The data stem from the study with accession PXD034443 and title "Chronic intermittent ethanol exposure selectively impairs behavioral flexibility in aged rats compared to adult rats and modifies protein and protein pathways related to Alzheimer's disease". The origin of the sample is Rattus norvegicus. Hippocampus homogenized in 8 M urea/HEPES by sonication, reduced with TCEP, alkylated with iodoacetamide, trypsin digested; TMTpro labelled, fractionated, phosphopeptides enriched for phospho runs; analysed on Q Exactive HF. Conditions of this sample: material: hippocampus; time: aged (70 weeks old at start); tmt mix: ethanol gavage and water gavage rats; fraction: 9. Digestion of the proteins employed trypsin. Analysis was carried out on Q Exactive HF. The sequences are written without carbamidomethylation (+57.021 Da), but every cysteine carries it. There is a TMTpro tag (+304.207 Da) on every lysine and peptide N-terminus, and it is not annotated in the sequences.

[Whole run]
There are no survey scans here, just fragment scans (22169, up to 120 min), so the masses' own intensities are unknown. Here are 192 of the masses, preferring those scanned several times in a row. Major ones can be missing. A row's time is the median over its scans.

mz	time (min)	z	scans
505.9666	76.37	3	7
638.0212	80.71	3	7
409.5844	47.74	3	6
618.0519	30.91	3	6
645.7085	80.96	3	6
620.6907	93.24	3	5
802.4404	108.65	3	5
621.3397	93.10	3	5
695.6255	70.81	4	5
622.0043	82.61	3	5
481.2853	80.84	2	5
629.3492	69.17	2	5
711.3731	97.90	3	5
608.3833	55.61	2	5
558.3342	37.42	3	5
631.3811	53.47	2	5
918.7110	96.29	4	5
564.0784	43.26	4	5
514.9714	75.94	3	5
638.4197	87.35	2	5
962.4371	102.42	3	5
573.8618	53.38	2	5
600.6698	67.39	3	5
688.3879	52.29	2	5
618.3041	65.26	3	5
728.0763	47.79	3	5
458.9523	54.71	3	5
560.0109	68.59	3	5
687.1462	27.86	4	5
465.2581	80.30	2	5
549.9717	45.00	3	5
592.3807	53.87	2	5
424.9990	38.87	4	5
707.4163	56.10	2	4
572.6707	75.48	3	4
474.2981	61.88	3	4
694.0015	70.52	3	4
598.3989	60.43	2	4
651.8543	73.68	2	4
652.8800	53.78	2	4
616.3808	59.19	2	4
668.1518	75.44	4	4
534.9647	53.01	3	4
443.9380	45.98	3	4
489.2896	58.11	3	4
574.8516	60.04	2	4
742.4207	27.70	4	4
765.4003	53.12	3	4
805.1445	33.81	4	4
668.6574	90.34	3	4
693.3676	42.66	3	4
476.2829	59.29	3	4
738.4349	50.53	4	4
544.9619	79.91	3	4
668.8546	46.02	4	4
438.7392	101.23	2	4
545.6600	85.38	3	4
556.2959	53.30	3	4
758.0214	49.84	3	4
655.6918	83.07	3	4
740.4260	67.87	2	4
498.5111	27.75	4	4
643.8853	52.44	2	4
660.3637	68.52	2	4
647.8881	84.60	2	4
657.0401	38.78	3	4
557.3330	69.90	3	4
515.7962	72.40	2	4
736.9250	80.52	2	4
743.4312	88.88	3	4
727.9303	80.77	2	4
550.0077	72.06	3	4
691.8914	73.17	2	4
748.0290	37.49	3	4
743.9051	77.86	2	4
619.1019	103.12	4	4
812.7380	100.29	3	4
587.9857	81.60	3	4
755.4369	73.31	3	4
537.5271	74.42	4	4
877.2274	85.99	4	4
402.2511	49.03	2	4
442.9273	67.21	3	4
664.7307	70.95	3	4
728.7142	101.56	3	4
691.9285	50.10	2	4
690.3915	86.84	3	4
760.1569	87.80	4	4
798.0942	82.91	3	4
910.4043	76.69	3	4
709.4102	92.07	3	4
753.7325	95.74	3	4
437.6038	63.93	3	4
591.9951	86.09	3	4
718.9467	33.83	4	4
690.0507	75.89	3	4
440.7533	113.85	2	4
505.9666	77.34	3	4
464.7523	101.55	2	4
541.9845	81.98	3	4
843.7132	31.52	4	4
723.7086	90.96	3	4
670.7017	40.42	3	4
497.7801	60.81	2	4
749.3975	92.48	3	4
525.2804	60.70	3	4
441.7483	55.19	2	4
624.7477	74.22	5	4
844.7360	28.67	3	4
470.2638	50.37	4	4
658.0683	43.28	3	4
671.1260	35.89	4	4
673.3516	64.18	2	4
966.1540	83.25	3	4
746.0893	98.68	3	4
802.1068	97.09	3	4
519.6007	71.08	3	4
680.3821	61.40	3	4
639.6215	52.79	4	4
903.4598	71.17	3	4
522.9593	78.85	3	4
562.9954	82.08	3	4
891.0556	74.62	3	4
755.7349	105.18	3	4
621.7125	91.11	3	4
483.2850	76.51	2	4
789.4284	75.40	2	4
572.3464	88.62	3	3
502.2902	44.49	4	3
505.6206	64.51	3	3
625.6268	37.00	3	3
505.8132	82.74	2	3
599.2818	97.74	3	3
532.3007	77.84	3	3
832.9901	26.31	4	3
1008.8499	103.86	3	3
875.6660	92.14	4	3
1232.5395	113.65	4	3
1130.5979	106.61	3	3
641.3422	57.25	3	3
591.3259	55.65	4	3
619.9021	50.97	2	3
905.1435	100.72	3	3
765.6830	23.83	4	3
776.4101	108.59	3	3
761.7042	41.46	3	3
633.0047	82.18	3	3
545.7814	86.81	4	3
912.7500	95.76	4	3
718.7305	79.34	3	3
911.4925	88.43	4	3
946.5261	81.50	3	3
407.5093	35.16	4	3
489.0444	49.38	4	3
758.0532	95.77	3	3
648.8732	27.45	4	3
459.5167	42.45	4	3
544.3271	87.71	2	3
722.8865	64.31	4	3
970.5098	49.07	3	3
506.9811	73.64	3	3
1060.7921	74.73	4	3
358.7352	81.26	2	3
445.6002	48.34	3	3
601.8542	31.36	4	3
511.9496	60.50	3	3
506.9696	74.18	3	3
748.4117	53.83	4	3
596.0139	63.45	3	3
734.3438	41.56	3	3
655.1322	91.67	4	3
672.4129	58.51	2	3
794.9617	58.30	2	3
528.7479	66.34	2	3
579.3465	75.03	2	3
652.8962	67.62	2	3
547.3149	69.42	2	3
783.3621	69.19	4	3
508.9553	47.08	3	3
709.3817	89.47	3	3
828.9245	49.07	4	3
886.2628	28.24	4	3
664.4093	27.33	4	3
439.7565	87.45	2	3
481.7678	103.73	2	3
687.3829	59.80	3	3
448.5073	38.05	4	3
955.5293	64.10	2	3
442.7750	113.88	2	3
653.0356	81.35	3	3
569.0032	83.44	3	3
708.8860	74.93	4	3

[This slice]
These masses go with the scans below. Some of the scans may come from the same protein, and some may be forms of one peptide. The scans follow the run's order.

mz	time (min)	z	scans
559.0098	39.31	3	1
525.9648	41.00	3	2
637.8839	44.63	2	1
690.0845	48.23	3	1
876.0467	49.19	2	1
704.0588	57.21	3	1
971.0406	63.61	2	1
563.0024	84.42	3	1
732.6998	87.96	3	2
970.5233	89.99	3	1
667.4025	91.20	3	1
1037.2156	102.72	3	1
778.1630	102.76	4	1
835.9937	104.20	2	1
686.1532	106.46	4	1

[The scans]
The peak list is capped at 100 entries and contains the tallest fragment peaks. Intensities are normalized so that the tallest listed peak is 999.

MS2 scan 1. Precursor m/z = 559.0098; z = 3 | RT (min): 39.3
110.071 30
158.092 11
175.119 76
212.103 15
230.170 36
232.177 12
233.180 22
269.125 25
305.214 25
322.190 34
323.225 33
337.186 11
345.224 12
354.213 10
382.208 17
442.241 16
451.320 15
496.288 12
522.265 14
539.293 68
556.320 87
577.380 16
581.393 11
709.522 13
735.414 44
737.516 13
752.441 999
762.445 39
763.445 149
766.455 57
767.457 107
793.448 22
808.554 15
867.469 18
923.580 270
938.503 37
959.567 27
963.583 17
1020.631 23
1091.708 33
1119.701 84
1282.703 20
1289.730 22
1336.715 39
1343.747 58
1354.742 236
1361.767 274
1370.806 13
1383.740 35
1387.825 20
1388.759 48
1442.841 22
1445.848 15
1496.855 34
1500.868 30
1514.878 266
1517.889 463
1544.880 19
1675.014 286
Call: KADPVPNGLR
Probability correct: 99%
Peak assignments:
- y1, 175.119
- y3, 345.224
- y5, 556.320
- y7, 752.441
- y8, 867.469
- y9, 938.503
- b1, 737.516
- b2, 808.554
- b3, 923.580
- b4, 1020.631
- b5, 1119.701
- b8, 1387.825
- y1-NH3, 158.092
- y4-NH3, 442.241
- y5-NH3, 539.293
- y7-NH3, 735.414
- a1, 709.522
- a5, 1091.708
- precursor, 1675.014
- int(PN), 212.103
- int(PNG), 269.125
- int(PNGL), 382.208
- cleaved tag, 305.214

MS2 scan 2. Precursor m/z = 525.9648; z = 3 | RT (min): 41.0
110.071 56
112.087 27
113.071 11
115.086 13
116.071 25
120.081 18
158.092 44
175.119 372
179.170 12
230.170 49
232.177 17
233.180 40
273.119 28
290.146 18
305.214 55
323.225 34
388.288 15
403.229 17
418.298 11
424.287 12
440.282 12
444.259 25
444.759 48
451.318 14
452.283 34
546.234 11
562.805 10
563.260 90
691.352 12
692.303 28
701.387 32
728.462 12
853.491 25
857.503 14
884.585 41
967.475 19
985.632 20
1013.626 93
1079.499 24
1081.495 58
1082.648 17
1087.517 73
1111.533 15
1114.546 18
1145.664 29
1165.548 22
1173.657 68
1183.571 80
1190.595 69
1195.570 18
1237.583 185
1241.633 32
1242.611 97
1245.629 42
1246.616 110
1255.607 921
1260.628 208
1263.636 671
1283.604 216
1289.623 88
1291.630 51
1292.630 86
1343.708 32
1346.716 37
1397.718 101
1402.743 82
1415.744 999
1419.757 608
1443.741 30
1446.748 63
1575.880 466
Call: FKECLDR
Probability correct: 90%
Peak assignments:
- y1, 175.119
- y2, 290.146
- y3, 403.229
- y4, 563.260
- y5, 692.303
- y6^2, 562.805
- b1, 452.283
- b2, 884.585
- b3, 1013.626
- b4, 1173.657
- b6^2, 701.387
- y1-NH3, 158.092
- y2-NH3, 273.119
- y4-NH3, 546.234
- a1, 424.287
- a3, 985.632
- a4, 1145.664
- precursor, 1575.880
- R-NH3 immonium, 112.087
- F immonium, 120.081
- cleaved tag, 305.214

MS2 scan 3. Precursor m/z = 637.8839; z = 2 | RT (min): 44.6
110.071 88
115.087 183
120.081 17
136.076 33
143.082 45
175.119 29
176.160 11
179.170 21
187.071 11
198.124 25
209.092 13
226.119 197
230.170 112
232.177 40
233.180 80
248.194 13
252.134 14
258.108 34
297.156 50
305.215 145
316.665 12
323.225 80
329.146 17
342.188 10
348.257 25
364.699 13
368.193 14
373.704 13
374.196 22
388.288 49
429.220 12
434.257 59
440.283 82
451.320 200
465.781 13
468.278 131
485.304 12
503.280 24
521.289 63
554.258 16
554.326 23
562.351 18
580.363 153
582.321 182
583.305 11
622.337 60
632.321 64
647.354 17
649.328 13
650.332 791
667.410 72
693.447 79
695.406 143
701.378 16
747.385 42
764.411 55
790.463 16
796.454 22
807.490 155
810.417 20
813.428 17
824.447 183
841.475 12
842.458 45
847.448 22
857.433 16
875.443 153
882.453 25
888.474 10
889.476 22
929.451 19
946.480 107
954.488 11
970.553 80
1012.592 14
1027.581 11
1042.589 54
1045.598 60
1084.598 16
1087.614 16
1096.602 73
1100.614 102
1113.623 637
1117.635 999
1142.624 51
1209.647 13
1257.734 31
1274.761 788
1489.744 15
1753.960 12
Call: no confident match

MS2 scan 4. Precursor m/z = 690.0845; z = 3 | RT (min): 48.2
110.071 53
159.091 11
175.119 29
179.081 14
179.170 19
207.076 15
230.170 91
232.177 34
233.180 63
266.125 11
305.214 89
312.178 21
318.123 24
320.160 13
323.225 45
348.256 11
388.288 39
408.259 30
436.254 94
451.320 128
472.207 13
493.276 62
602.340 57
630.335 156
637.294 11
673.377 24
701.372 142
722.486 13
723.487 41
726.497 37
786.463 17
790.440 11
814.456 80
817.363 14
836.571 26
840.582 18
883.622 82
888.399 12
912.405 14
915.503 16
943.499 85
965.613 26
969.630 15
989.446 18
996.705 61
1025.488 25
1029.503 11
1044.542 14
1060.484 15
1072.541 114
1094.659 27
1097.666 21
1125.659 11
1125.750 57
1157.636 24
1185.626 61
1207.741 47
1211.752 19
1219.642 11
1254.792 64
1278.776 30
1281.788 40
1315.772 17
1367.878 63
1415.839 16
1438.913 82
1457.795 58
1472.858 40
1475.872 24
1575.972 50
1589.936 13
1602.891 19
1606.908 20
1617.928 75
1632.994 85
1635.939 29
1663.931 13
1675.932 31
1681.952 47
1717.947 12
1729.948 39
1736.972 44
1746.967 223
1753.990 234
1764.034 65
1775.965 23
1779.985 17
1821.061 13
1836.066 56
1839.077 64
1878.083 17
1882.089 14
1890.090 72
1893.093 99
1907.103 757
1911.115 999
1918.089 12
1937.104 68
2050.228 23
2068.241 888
Call: MGHALEEIKK
Probability correct: 99%
Peak assignments:
- y1, 451.320
- y2, 883.622
- y3, 996.705
- y4, 1125.750
- y5, 1254.792
- y6, 1367.878
- y7, 1438.913
- y8, 1575.972
- y9, 1632.994
- b1, 436.254
- b2, 493.276
- b3, 630.335
- b4, 701.372
- b5, 814.456
- b6, 943.499
- b7, 1072.541
- b8, 1185.626
- b9, 1617.928
- a1, 408.259
- a3, 602.340
- a4, 673.377
- a5, 786.463
- a6, 915.503
- a7, 1044.542
- a8, 1157.636
- a9, 1589.936
- precursor, 2068.241
- int(GHA), 266.125
- H immonium, 110.071
- cleaved tag, 305.214

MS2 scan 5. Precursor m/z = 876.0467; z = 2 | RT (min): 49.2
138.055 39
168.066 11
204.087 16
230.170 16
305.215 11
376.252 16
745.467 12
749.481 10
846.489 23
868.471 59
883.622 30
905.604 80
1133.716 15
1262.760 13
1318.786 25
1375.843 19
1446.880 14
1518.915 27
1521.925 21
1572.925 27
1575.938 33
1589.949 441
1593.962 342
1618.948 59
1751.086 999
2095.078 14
Call: AIELDKK plus a sodium ion in place of a proton (+21.982 Da), site not determined
Probability correct: 35%
Peak assignments:
- y2, 883.622
- y4, 1133.716
- y5, 1262.760
- y6, 1375.843
- b1, 376.252
- b5, 868.471
- precursor, 1751.086
- cleaved tag, 305.215

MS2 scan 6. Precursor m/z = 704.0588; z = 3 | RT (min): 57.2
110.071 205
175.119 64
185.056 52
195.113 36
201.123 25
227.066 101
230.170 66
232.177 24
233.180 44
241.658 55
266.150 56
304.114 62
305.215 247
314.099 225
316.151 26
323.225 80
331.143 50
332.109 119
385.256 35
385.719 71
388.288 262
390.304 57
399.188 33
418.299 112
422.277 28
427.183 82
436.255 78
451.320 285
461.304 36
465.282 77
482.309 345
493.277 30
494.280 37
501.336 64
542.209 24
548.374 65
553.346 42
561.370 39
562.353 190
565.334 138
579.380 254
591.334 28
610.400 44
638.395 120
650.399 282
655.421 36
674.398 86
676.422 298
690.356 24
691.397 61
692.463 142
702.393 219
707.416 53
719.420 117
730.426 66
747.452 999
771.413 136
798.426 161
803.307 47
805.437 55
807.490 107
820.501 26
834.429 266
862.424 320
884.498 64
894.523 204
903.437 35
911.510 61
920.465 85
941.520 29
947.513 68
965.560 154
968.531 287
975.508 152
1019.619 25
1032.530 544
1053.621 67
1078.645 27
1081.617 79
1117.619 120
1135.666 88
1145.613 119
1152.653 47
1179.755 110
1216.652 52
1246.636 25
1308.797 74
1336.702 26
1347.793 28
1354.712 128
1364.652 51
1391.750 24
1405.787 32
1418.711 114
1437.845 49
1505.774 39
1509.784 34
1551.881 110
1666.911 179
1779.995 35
Call: IM(ox)HCLGLASDIQK
Probability correct: 99%
Peak assignments:
- y1, 451.320
- y2, 579.380
- y3, 692.463
- y4, 807.490
- y5, 894.523
- y6, 965.560
- y7, 1078.645
- y8, 1135.666
- b1, 418.299
- b2, 565.334
- b3, 702.393
- b4, 862.424
- b5, 975.508
- b6, 1032.530
- b7, 1145.613
- b8, 1216.652
- b10, 1418.711
- y2-H2O, 561.370
- y2-NH3, 562.353
- y10-NH3, 1391.750
- b2-CH4SO, 501.336
- b3-CH4SO, 638.395
- b4-CH4SO, 798.426
- b5-CH4SO, 911.510
- b6-CH4SO, 968.531
- b7-CH4SO, 1081.617
- b8-CH4SO, 1152.653
- b10-CH4SO, 1354.712
- a1, 390.304
- a3, 674.398
- a4, 834.429
- a5, 947.513
- a7, 1117.619
- int(SDI), 316.151
- int(CLG), 331.143
- H immonium, 110.071
- cleaved tag, 305.215

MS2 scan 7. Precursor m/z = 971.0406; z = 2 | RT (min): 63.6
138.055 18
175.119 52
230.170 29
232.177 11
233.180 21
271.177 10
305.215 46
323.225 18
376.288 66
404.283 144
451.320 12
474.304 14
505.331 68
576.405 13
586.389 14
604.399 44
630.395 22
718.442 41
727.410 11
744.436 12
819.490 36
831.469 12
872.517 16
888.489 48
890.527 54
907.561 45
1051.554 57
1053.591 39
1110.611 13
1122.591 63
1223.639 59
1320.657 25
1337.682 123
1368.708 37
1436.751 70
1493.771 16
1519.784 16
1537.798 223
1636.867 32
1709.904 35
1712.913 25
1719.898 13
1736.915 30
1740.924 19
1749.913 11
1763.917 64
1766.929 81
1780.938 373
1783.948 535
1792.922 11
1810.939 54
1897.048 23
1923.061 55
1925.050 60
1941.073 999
Call: VTVNTAYGSNGVSVLR
Probability correct: 99%
Peak assignments:
- y1, 175.119
- y4, 474.304
- y6, 630.395
- y7, 744.436
- y8, 831.469
- y9, 888.489
- y10, 1051.554
- y11, 1122.591
- y12, 1223.639
- y13, 1337.682
- y14, 1436.751
- y15, 1537.798
- b1, 404.283
- b2, 505.331
- b3, 604.399
- b4, 718.442
- b5, 819.490
- b6, 890.527
- b7, 1053.591
- b8, 1110.611
- b11, 1368.708
- y2-NH3, 271.177
- y7-NH3, 727.410
- y13-NH3, 1320.657
- y15-H2O, 1519.784
- b3-H2O, 586.389
- b6-H2O, 872.517
- a1, 376.288
- a3, 576.405
- precursor, 1941.073
- cleaved tag, 305.215

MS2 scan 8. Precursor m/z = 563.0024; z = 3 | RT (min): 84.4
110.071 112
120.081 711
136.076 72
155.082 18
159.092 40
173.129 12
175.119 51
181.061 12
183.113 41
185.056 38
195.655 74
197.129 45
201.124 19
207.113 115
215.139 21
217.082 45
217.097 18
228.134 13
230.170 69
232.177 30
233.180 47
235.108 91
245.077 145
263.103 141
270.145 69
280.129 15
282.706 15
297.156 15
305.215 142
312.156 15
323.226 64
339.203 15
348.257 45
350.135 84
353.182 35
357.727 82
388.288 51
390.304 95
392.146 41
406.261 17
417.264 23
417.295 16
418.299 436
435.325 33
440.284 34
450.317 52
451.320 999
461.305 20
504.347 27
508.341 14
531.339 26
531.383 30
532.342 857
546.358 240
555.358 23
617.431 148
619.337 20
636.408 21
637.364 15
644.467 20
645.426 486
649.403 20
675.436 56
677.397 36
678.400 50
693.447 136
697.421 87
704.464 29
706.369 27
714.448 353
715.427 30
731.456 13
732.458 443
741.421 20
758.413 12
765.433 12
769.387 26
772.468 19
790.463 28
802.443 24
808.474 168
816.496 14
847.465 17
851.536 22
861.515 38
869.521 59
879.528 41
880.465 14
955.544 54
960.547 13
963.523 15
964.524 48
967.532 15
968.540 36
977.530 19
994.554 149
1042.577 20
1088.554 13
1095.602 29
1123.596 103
Call: INISFDELK
Probability correct: 99%
Peak assignments:
- y1, 451.320
- y2^2, 282.706
- y3, 693.447
- y4, 808.474
- y5, 955.544
- y6, 1042.577
- b1, 418.299
- b2, 532.342
- b3, 645.426
- b4, 732.458
- b5, 879.528
- b6, 994.554
- b7, 1123.596
- y3-H2O, 675.436
- y4-H2O, 790.463
- b4-H2O, 714.448
- b4-NH3, 715.427
- b5-H2O, 861.515
- b6-NH3, 977.530
- a1, 390.304
- a2, 504.347
- a3, 617.431
- a4, 704.464
- a5, 851.536
- a7, 1095.602
- int(IS-CO), 173.129
- int(IS-H2O), 183.113
- int(IS), 201.124
- int(SF-CO), 207.113
- int(DE-CO), 217.082
- int(SF-H2O), 217.097
- int(NI), 228.134
- int(SF), 235.108
- int(DE), 245.077
- int(FD), 263.103
- int(SFD), 350.135
- int(FDE), 392.146
- F immonium, 120.081
- cleaved tag, 305.215

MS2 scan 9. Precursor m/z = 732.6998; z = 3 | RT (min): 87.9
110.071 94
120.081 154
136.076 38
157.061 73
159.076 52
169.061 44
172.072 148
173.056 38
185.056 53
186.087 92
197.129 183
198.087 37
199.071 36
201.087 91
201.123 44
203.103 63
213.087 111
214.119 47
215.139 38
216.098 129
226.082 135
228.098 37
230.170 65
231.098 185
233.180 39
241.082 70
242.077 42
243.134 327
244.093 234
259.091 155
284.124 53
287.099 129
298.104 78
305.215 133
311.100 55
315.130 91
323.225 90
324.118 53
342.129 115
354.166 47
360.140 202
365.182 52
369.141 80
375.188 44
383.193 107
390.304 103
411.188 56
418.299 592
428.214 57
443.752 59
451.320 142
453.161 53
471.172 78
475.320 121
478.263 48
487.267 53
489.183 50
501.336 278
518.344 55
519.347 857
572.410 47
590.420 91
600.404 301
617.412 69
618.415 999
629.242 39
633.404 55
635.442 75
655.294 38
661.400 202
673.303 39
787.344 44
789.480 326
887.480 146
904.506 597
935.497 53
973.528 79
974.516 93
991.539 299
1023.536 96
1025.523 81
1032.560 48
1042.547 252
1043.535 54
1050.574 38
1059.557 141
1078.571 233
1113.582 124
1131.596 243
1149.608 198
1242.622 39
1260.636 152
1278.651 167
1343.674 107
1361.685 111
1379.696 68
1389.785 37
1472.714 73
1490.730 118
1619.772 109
Call: ITVNGDSSAETEELANEI
Probability correct: 99%
Peak assignments:
- y3, 375.188
- b1, 418.299
- b2, 519.347
- b3, 618.415
- b5, 789.480
- b6, 904.506
- b7, 991.539
- b8, 1078.571
- b9, 1149.608
- b10, 1278.651
- b11, 1379.696
- y2-H2O, 243.134
- y4-H2O, 428.214
- b2-H2O, 501.336
- b3-H2O, 600.404
- b6-NH3, 887.480
- b7-H2O, 973.528
- b7-NH3, 974.516
- b9-H2O, 1131.596
- b10-H2O, 1260.636
- b11-H2O, 1361.685
- b12-H2O, 1490.730
- b13-H2O, 1619.772
- a1, 390.304
- a3, 590.420
- a8, 1050.574
- int(SA), 159.076
- int(NG), 172.072
- int(GD), 173.056
- int(AN), 186.087
- int(AE), 201.087
- int(TV), 201.123
- int(ET-CO), 203.103
- int(ET-H2O), 213.087
- int(VN), 214.119
- int(NE-CO), 216.098
- int(NE-H2O), 226.082
- int(ET), 231.098
- int(EE-H2O), 241.082
- int(NE), 244.093
- int(EE), 259.091
- int(NGD), 287.099
- int(ANE), 315.130
- int(ETE-H2O), 342.129
- int(ETE), 360.140
- int(ETEE), 489.183
- cleaved tag, 305.215

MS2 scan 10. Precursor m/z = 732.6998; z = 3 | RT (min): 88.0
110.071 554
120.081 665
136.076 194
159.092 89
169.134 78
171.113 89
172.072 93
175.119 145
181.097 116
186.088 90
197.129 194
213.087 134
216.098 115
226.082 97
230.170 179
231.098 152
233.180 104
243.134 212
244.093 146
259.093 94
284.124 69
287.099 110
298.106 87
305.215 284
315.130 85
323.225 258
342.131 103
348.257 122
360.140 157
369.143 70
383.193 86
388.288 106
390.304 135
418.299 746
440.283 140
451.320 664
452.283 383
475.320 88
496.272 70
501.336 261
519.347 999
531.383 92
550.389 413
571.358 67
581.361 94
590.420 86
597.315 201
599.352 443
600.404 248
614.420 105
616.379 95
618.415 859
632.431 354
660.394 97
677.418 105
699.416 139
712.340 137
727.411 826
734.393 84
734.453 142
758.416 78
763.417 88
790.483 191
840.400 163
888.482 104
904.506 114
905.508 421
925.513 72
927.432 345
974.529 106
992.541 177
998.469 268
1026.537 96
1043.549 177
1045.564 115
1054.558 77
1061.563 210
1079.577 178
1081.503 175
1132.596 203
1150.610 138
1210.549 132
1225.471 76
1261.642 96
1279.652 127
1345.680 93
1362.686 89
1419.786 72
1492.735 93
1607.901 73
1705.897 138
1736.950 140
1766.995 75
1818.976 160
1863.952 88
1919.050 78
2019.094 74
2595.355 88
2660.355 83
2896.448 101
The same precursor as scan 9 and at about the same time. Shared peaks include scan 9's b1, b2, b3 and b6.
Call: ITVNGDSSAETEELANEI
Probability correct: 60%
Peak assignments:
- b1, 418.299
- b2, 519.347
- b3, 618.415
- b6, 904.506
- y2-H2O, 243.134
- b2-H2O, 501.336
- b3-H2O, 600.404
- b7-NH3, 974.529
- b8-NH3, 1061.563
- b9-NH3, 1132.596
- b10-NH3, 1261.642
- b11-NH3, 1362.686
- a1, 390.304
- a3, 590.420
- int(NGD), 287.099
- int(ANE), 315.130
- int(ETE-H2O), 342.131
- int(ETE), 360.140
- cleaved tag, 305.215

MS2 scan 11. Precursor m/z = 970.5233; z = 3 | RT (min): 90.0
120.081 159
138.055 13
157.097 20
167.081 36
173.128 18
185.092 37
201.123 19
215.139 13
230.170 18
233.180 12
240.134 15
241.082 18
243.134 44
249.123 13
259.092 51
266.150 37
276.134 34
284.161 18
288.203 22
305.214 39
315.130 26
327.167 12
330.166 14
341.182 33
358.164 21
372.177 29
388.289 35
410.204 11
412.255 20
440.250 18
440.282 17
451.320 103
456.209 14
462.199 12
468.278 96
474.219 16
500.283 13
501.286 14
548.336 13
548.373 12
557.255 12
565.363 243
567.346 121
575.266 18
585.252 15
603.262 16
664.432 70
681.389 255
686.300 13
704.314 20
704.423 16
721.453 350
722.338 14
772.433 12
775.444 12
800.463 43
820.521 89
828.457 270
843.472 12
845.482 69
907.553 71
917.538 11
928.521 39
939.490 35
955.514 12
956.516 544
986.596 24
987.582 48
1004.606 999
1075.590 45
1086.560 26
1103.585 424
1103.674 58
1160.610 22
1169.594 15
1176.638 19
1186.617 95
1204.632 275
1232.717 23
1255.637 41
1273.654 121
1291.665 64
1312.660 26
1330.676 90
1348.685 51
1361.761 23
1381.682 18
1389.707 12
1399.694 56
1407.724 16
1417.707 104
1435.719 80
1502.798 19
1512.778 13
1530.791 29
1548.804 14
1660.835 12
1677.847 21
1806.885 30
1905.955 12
Call: YVNFQFTSGSLEEVPSVGVNK
Probability correct: 99%
Peak assignments:
- y1, 451.320
- y2, 565.363
- y3, 664.432
- y4, 721.453
- y5, 820.521
- y6, 907.553
- y7, 1004.606
- y8, 1103.674
- y9, 1232.717
- y10, 1361.761
- b1, 468.278
- b2, 567.346
- b3, 681.389
- b4, 828.457
- b5, 956.516
- b6, 1103.585
- b7, 1204.632
- b8, 1291.665
- b9, 1348.685
- b10, 1435.719
- b11, 1548.804
- b12, 1677.847
- b13, 1806.885
- b14, 1905.955
- y2-NH3, 548.336
- y4-NH3, 704.423
- y7-H2O, 986.596
- y7-NH3, 987.582
- y12-H2O^2, 772.433
- b5-NH3, 939.490
- b6-NH3, 1086.560
- b7-H2O, 1186.617
- b8-H2O, 1273.654
- b9-H2O, 1330.676
- b10-H2O, 1417.707
- b11-H2O, 1530.791
- a1, 440.282
- a4, 800.463
- a5, 928.521
- a6, 1075.590
- a7, 1176.638
- a10, 1407.724
- int(VG), 157.097
- int(PS-H2O), 167.081
- int(SL-CO), 173.128
- int(PS), 185.092
- int(SL), 201.123
- int(LE-CO), 215.139
- int(EE-H2O), 241.082
- int(LE), 243.134
- int(FT), 249.123
- int(EE), 259.092
- int(VPS-H2O), 266.150
- int(FQ), 276.134
- int(VPS), 284.161
- int(SLE), 330.166
- int(PSVG), 341.182
- int(EEV), 358.164
- int(LEE), 372.177
- int(PSVGV), 440.250
- F immonium, 120.081
- cleaved tag, 305.214

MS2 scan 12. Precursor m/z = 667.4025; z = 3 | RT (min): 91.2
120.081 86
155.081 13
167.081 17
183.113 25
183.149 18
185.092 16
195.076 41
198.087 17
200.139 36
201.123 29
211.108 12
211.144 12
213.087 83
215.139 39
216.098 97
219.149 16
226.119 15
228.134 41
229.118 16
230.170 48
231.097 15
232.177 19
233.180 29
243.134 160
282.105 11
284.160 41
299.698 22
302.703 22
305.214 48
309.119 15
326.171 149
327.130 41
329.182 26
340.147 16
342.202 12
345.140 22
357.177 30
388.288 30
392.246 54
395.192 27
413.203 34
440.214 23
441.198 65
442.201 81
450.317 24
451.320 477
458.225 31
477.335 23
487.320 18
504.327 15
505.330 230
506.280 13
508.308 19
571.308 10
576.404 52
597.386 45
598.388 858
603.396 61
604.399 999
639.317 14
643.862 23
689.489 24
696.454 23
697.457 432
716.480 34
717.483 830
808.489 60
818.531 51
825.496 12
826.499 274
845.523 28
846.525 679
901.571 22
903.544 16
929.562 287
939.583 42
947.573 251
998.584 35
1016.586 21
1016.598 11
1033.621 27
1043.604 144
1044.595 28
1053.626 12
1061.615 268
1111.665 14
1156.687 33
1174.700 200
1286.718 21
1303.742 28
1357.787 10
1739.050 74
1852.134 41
Call: SLVLETNLEVFK
Probability correct: 99%
Peak assignments:
- y1, 451.320
- y2, 598.388
- y2^2, 299.698
- y3, 697.457
- y4, 826.499
- y5, 939.583
- y6, 1053.626
- b1, 392.246
- b2, 505.330
- b3, 604.399
- b4, 717.483
- b5, 846.525
- b6, 947.573
- b7, 1061.615
- b8, 1174.700
- b9, 1303.742
- y4-H2O, 808.489
- b2-H2O, 487.320
- b6-H2O, 929.562
- b7-H2O, 1043.604
- b7-NH3, 1044.595
- b8-H2O, 1156.687
- b9-NH3, 1286.718
- a2, 477.335
- a3, 576.404
- a4, 689.489
- a5, 818.531
- a7, 1033.621
- int(TN-H2O), 198.087
- int(NL-CO), 200.139
- int(EV-CO), 201.123
- int(EV-H2O), 211.108
- int(ET-H2O), 213.087
- int(LE-CO), 215.139
- int(TN), 216.098
- int(NL), 228.134
- int(EV), 229.118
- int(ET), 231.097
- int(LE), 243.134
- int(ETN-H2O), 327.130
- int(TNL), 329.182
- int(VLE), 342.202
- int(ETN), 345.140
- int(NLE), 357.177
- int(LETN), 458.225
- F immonium, 120.081
- cleaved tag, 305.214

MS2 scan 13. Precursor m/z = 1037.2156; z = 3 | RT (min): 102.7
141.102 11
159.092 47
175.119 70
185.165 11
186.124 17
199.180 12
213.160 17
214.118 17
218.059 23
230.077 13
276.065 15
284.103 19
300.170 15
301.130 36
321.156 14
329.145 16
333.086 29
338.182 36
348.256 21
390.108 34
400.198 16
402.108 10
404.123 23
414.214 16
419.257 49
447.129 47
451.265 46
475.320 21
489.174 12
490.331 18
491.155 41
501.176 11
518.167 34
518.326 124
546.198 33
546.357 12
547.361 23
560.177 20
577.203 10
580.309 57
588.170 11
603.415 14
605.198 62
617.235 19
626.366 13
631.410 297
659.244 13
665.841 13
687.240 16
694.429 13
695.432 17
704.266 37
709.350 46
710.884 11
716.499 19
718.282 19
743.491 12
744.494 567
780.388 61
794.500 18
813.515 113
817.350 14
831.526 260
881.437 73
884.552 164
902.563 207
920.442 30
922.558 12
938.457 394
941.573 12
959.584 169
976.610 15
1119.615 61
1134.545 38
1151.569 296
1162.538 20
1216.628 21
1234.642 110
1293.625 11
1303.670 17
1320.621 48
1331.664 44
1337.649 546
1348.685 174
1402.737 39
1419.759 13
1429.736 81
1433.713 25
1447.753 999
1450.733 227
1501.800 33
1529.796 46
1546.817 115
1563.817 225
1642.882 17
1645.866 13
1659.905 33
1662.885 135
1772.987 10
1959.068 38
Call: NVLLSAGCDNVVLIWNVGTAEELYR
Probability correct: 99%
Peak assignments:
- y1, 175.119
- y2, 338.182
- y3, 451.265
- y4, 580.309
- y5, 709.350
- y6, 780.388
- y7, 881.437
- y8, 938.457
- y10, 1151.569
- y11, 1337.649
- y12, 1450.733
- y13, 1563.817
- y14, 1662.885
- b1, 419.257
- b2, 518.326
- b3, 631.410
- b4, 744.494
- b5, 831.526
- b6, 902.563
- b7, 959.584
- b8, 1119.615
- b9, 1234.642
- b10, 1348.685
- b11, 1447.753
- b12, 1546.817
- b13, 1659.905
- b14, 1772.987
- b15, 1959.068
- y2-NH3, 321.156
- y8-H2O, 920.442
- y10-NH3, 1134.545
- y11-NH3, 1320.621
- y12-NH3, 1433.713
- y14-NH3, 1645.866
- b5-H2O, 813.515
- b6-H2O, 884.552
- b7-H2O, 941.573
- b9-H2O, 1216.628
- b10-NH3, 1331.664
- b11-H2O, 1429.736
- b12-NH3, 1529.796
- b13-NH3, 1642.882
- a2, 490.331
- a3, 603.415
- a4, 716.499
- a11, 1419.759
- int(VL-CO), 185.165
- int(NV-CO), 186.124
- int(VL), 213.160
- int(NV), 214.118
- int(GC), 218.059
- int(DN), 230.077
- int(CD), 276.065
- int(IW), 300.170
- int(WN), 301.130
- int(DNV), 329.145
- int(GCD), 333.086
- int(CDN), 390.108
- int(WNV), 400.198
- int(AGCD), 404.123
- int(IWN), 414.214
- int(GCDN), 447.129
- int(CDNV), 489.174
- W immonium, 159.092

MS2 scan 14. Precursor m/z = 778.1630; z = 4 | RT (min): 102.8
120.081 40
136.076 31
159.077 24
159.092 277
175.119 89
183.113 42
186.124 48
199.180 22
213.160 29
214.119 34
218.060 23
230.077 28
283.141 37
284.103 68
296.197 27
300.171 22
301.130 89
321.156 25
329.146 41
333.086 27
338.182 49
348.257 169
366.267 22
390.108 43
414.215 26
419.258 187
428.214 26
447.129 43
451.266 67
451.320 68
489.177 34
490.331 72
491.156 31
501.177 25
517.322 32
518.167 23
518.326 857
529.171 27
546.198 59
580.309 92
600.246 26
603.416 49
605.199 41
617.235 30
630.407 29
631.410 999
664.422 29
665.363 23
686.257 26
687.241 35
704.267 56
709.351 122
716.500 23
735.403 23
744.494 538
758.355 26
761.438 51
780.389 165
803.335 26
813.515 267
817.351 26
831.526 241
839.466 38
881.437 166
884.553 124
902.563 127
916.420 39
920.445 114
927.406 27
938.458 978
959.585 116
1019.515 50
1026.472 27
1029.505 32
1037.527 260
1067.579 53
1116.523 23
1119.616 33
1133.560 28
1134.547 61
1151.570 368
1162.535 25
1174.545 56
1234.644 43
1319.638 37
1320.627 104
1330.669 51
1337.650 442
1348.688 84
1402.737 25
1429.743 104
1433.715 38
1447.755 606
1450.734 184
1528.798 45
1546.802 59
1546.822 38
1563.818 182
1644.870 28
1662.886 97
Same neutral mass as scan 13, at another charge and at about the same time. Shared peaks include scan 13's y6, y7, y8, y10, y11, y12, y13 and y14.
Call: NVLLSAGCDNVVLIWNVGTAEELYR
Probability correct: 99%
Peak assignments:
- y1, 175.119
- y2, 338.182
- y3, 451.266
- y4, 580.309
- y5, 709.351
- y6, 780.389
- y7, 881.437
- y8, 938.458
- y9, 1037.527
- y10, 1151.570
- y11, 1337.650
- y12, 1450.734
- y13, 1563.818
- y14, 1662.886
- b1, 419.258
- b2, 518.326
- b3, 631.410
- b4, 744.494
- b5, 831.526
- b6, 902.563
- b7, 959.585
- b8, 1119.616
- b9, 1234.644
- b10, 1348.688
- b11, 1447.755
- b12, 1546.822
- y2-NH3, 321.156
- y8-H2O, 920.445
- y9-H2O, 1019.515
- y10-H2O, 1133.560
- y10-NH3, 1134.547
- y11-H2O, 1319.638
- y11-NH3, 1320.627
- y12-NH3, 1433.715
- y13-NH3, 1546.802
- y14-H2O, 1644.870
- b5-H2O, 813.515
- b6-H2O, 884.553
- b10-H2O, 1330.669
- b11-H2O, 1429.743
- a2, 490.331
- a3, 603.416
- a4, 716.500
- int(SA), 159.077
- int(NV-CO), 186.124
- int(VL), 213.160
- int(NV), 214.119
- int(GC), 218.060
- int(DN), 230.077
- int(IW), 300.171
- int(WN), 301.130
- int(DNV), 329.146
- int(GCD), 333.086
- int(CDN), 390.108
- int(IWN), 414.215
- int(DNVV), 428.214
- int(GCDN), 447.129
- int(CDNV), 489.177
- Y immonium, 136.076
- W immonium, 159.092

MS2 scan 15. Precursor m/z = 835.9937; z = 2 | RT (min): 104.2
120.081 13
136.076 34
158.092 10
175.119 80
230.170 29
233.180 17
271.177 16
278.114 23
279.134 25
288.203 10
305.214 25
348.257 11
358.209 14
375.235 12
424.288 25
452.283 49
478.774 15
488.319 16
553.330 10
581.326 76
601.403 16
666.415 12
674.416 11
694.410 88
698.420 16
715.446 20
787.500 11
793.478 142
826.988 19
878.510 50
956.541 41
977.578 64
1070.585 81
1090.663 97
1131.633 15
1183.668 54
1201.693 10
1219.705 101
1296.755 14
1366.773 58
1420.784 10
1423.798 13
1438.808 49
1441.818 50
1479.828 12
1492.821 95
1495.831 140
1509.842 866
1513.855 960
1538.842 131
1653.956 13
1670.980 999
Call: FEIVYNLLSLR
Probability correct: 99%
Peak assignments:
- y1, 175.119
- y2, 288.203
- y3, 375.235
- y4, 488.319
- y5, 601.403
- y6, 715.446
- y7, 878.510
- y8, 977.578
- y9, 1090.663
- y10, 1219.705
- b1, 452.283
- b2, 581.326
- b3, 694.410
- b4, 793.478
- b5, 956.541
- b6, 1070.585
- b7, 1183.668
- b8, 1296.755
- y1-NH3, 158.092
- y2-NH3, 271.177
- y3-NH3, 358.209
- y6-NH3, 698.420
- y10-H2O, 1201.693
- a1, 424.288
- a2, 553.330
- a3, 666.415
- precursor-H2O^2, 826.988
- precursor, 1670.980
- F immonium, 120.081
- Y immonium, 136.076
- cleaved tag, 305.214

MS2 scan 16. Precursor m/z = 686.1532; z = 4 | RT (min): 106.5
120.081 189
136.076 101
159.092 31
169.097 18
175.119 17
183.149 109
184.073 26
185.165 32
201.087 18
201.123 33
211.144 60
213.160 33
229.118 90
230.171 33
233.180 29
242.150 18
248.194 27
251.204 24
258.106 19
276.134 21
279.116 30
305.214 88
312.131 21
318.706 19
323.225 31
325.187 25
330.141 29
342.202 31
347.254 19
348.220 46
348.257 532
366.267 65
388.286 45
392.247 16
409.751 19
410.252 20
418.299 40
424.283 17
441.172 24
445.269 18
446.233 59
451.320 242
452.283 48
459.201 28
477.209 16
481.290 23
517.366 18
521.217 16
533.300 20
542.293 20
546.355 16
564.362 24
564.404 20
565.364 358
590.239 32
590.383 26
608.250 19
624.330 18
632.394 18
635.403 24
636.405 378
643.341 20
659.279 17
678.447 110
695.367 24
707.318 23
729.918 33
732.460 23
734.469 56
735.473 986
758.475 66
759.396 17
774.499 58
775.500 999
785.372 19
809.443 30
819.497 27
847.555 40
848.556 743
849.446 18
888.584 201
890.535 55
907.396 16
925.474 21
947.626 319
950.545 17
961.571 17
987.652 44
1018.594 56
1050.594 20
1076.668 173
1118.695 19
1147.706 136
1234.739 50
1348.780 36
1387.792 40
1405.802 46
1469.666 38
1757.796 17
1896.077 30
Call: FLAVIVEASGGGAFMVLPLNK
Probability correct: 99%
Peak assignments:
- y1, 451.320
- y3, 678.447
- y4, 775.500
- y5, 888.584
- y6, 987.652
- y7, 1118.695
- b1, 452.283
- b2, 565.364
- b3, 636.405
- b4, 735.473
- b5, 848.556
- b6, 947.626
- b7, 1076.668
- b8, 1147.706
- b9, 1234.739
- b11, 1348.780
- b12, 1405.802
- y4-NH3, 758.475
- b12-H2O, 1387.792
- int(LP-CO), 183.149
- int(VI-CO), 185.165
- int(EA), 201.087
- int(VE-CO), 201.123
- int(LP), 211.144
- int(VI), 213.160
- int(VE), 229.118
- int(GAF), 276.134
- int(FM), 279.116
- int(PLN), 325.187
- int(IVE), 342.202
- F immonium, 120.081
- cleaved tag, 305.214

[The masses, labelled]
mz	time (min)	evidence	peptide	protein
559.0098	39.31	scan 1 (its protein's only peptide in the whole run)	KADPVPNGLR	Slc20a1 (rests on one peptide)
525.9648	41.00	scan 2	FKECLDR	Naa15
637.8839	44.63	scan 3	unlabelled	-
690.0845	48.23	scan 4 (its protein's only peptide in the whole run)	MGHALEEIKK	Khdrbs3 (rests on one peptide)
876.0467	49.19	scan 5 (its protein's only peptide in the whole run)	AIELDKK plus a sodium ion in place of a proton (+21.982 Da), site not determined (only a guess)	Ppp5c, if the peptide is right (rests on one peptide)
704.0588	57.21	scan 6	IM(ox)HCLGLASDIQK	Blvra
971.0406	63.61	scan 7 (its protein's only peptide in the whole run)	VTVNTAYGSNGVSVLR	Nptn (rests on one peptide)
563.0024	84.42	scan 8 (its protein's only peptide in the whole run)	INISFDELK	Alg11 (rests on one peptide)
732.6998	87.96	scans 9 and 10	ITVNGDSSAETEELANEI	Naa15
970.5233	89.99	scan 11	YVNFQFTSGSLEEVPSVGVNK	Blvra
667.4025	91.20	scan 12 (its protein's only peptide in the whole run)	SLVLETNLEVFK	Dhrs7 (rests on one peptide)
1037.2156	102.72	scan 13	NVLLSAGCDNVVLIWNVGTAEELYR	Coro1b
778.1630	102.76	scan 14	NVLLSAGCDNVVLIWNVGTAEELYR	Coro1b
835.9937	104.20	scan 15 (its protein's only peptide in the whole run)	FEIVYNLLSLR	Ndufs3 (rests on one peptide)
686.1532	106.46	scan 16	FLAVIVEASGGGAFMVLPLNK	Coro1b

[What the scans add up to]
- Scans 2 and 9: 2 peptides of N(alpha)-acetyltransferase 15, NatA auxiliary subunit (Naa15, D3ZD89). These scans cover residues 306-312 and 848-865 of its 865 residues. Scan 10 may belong here too.
- Scans 6 and 11: 2 peptides of Biliverdin reductase A (Blvra, P46844). These scans cover residues 227-247 and 277-289 of its 295 residues.
- Scans 13, 14 and 16: 2 peptides of Coronin-1B (Coro1b, O89046). These scans cover residues 47-67 and 146-170 of its 484 residues.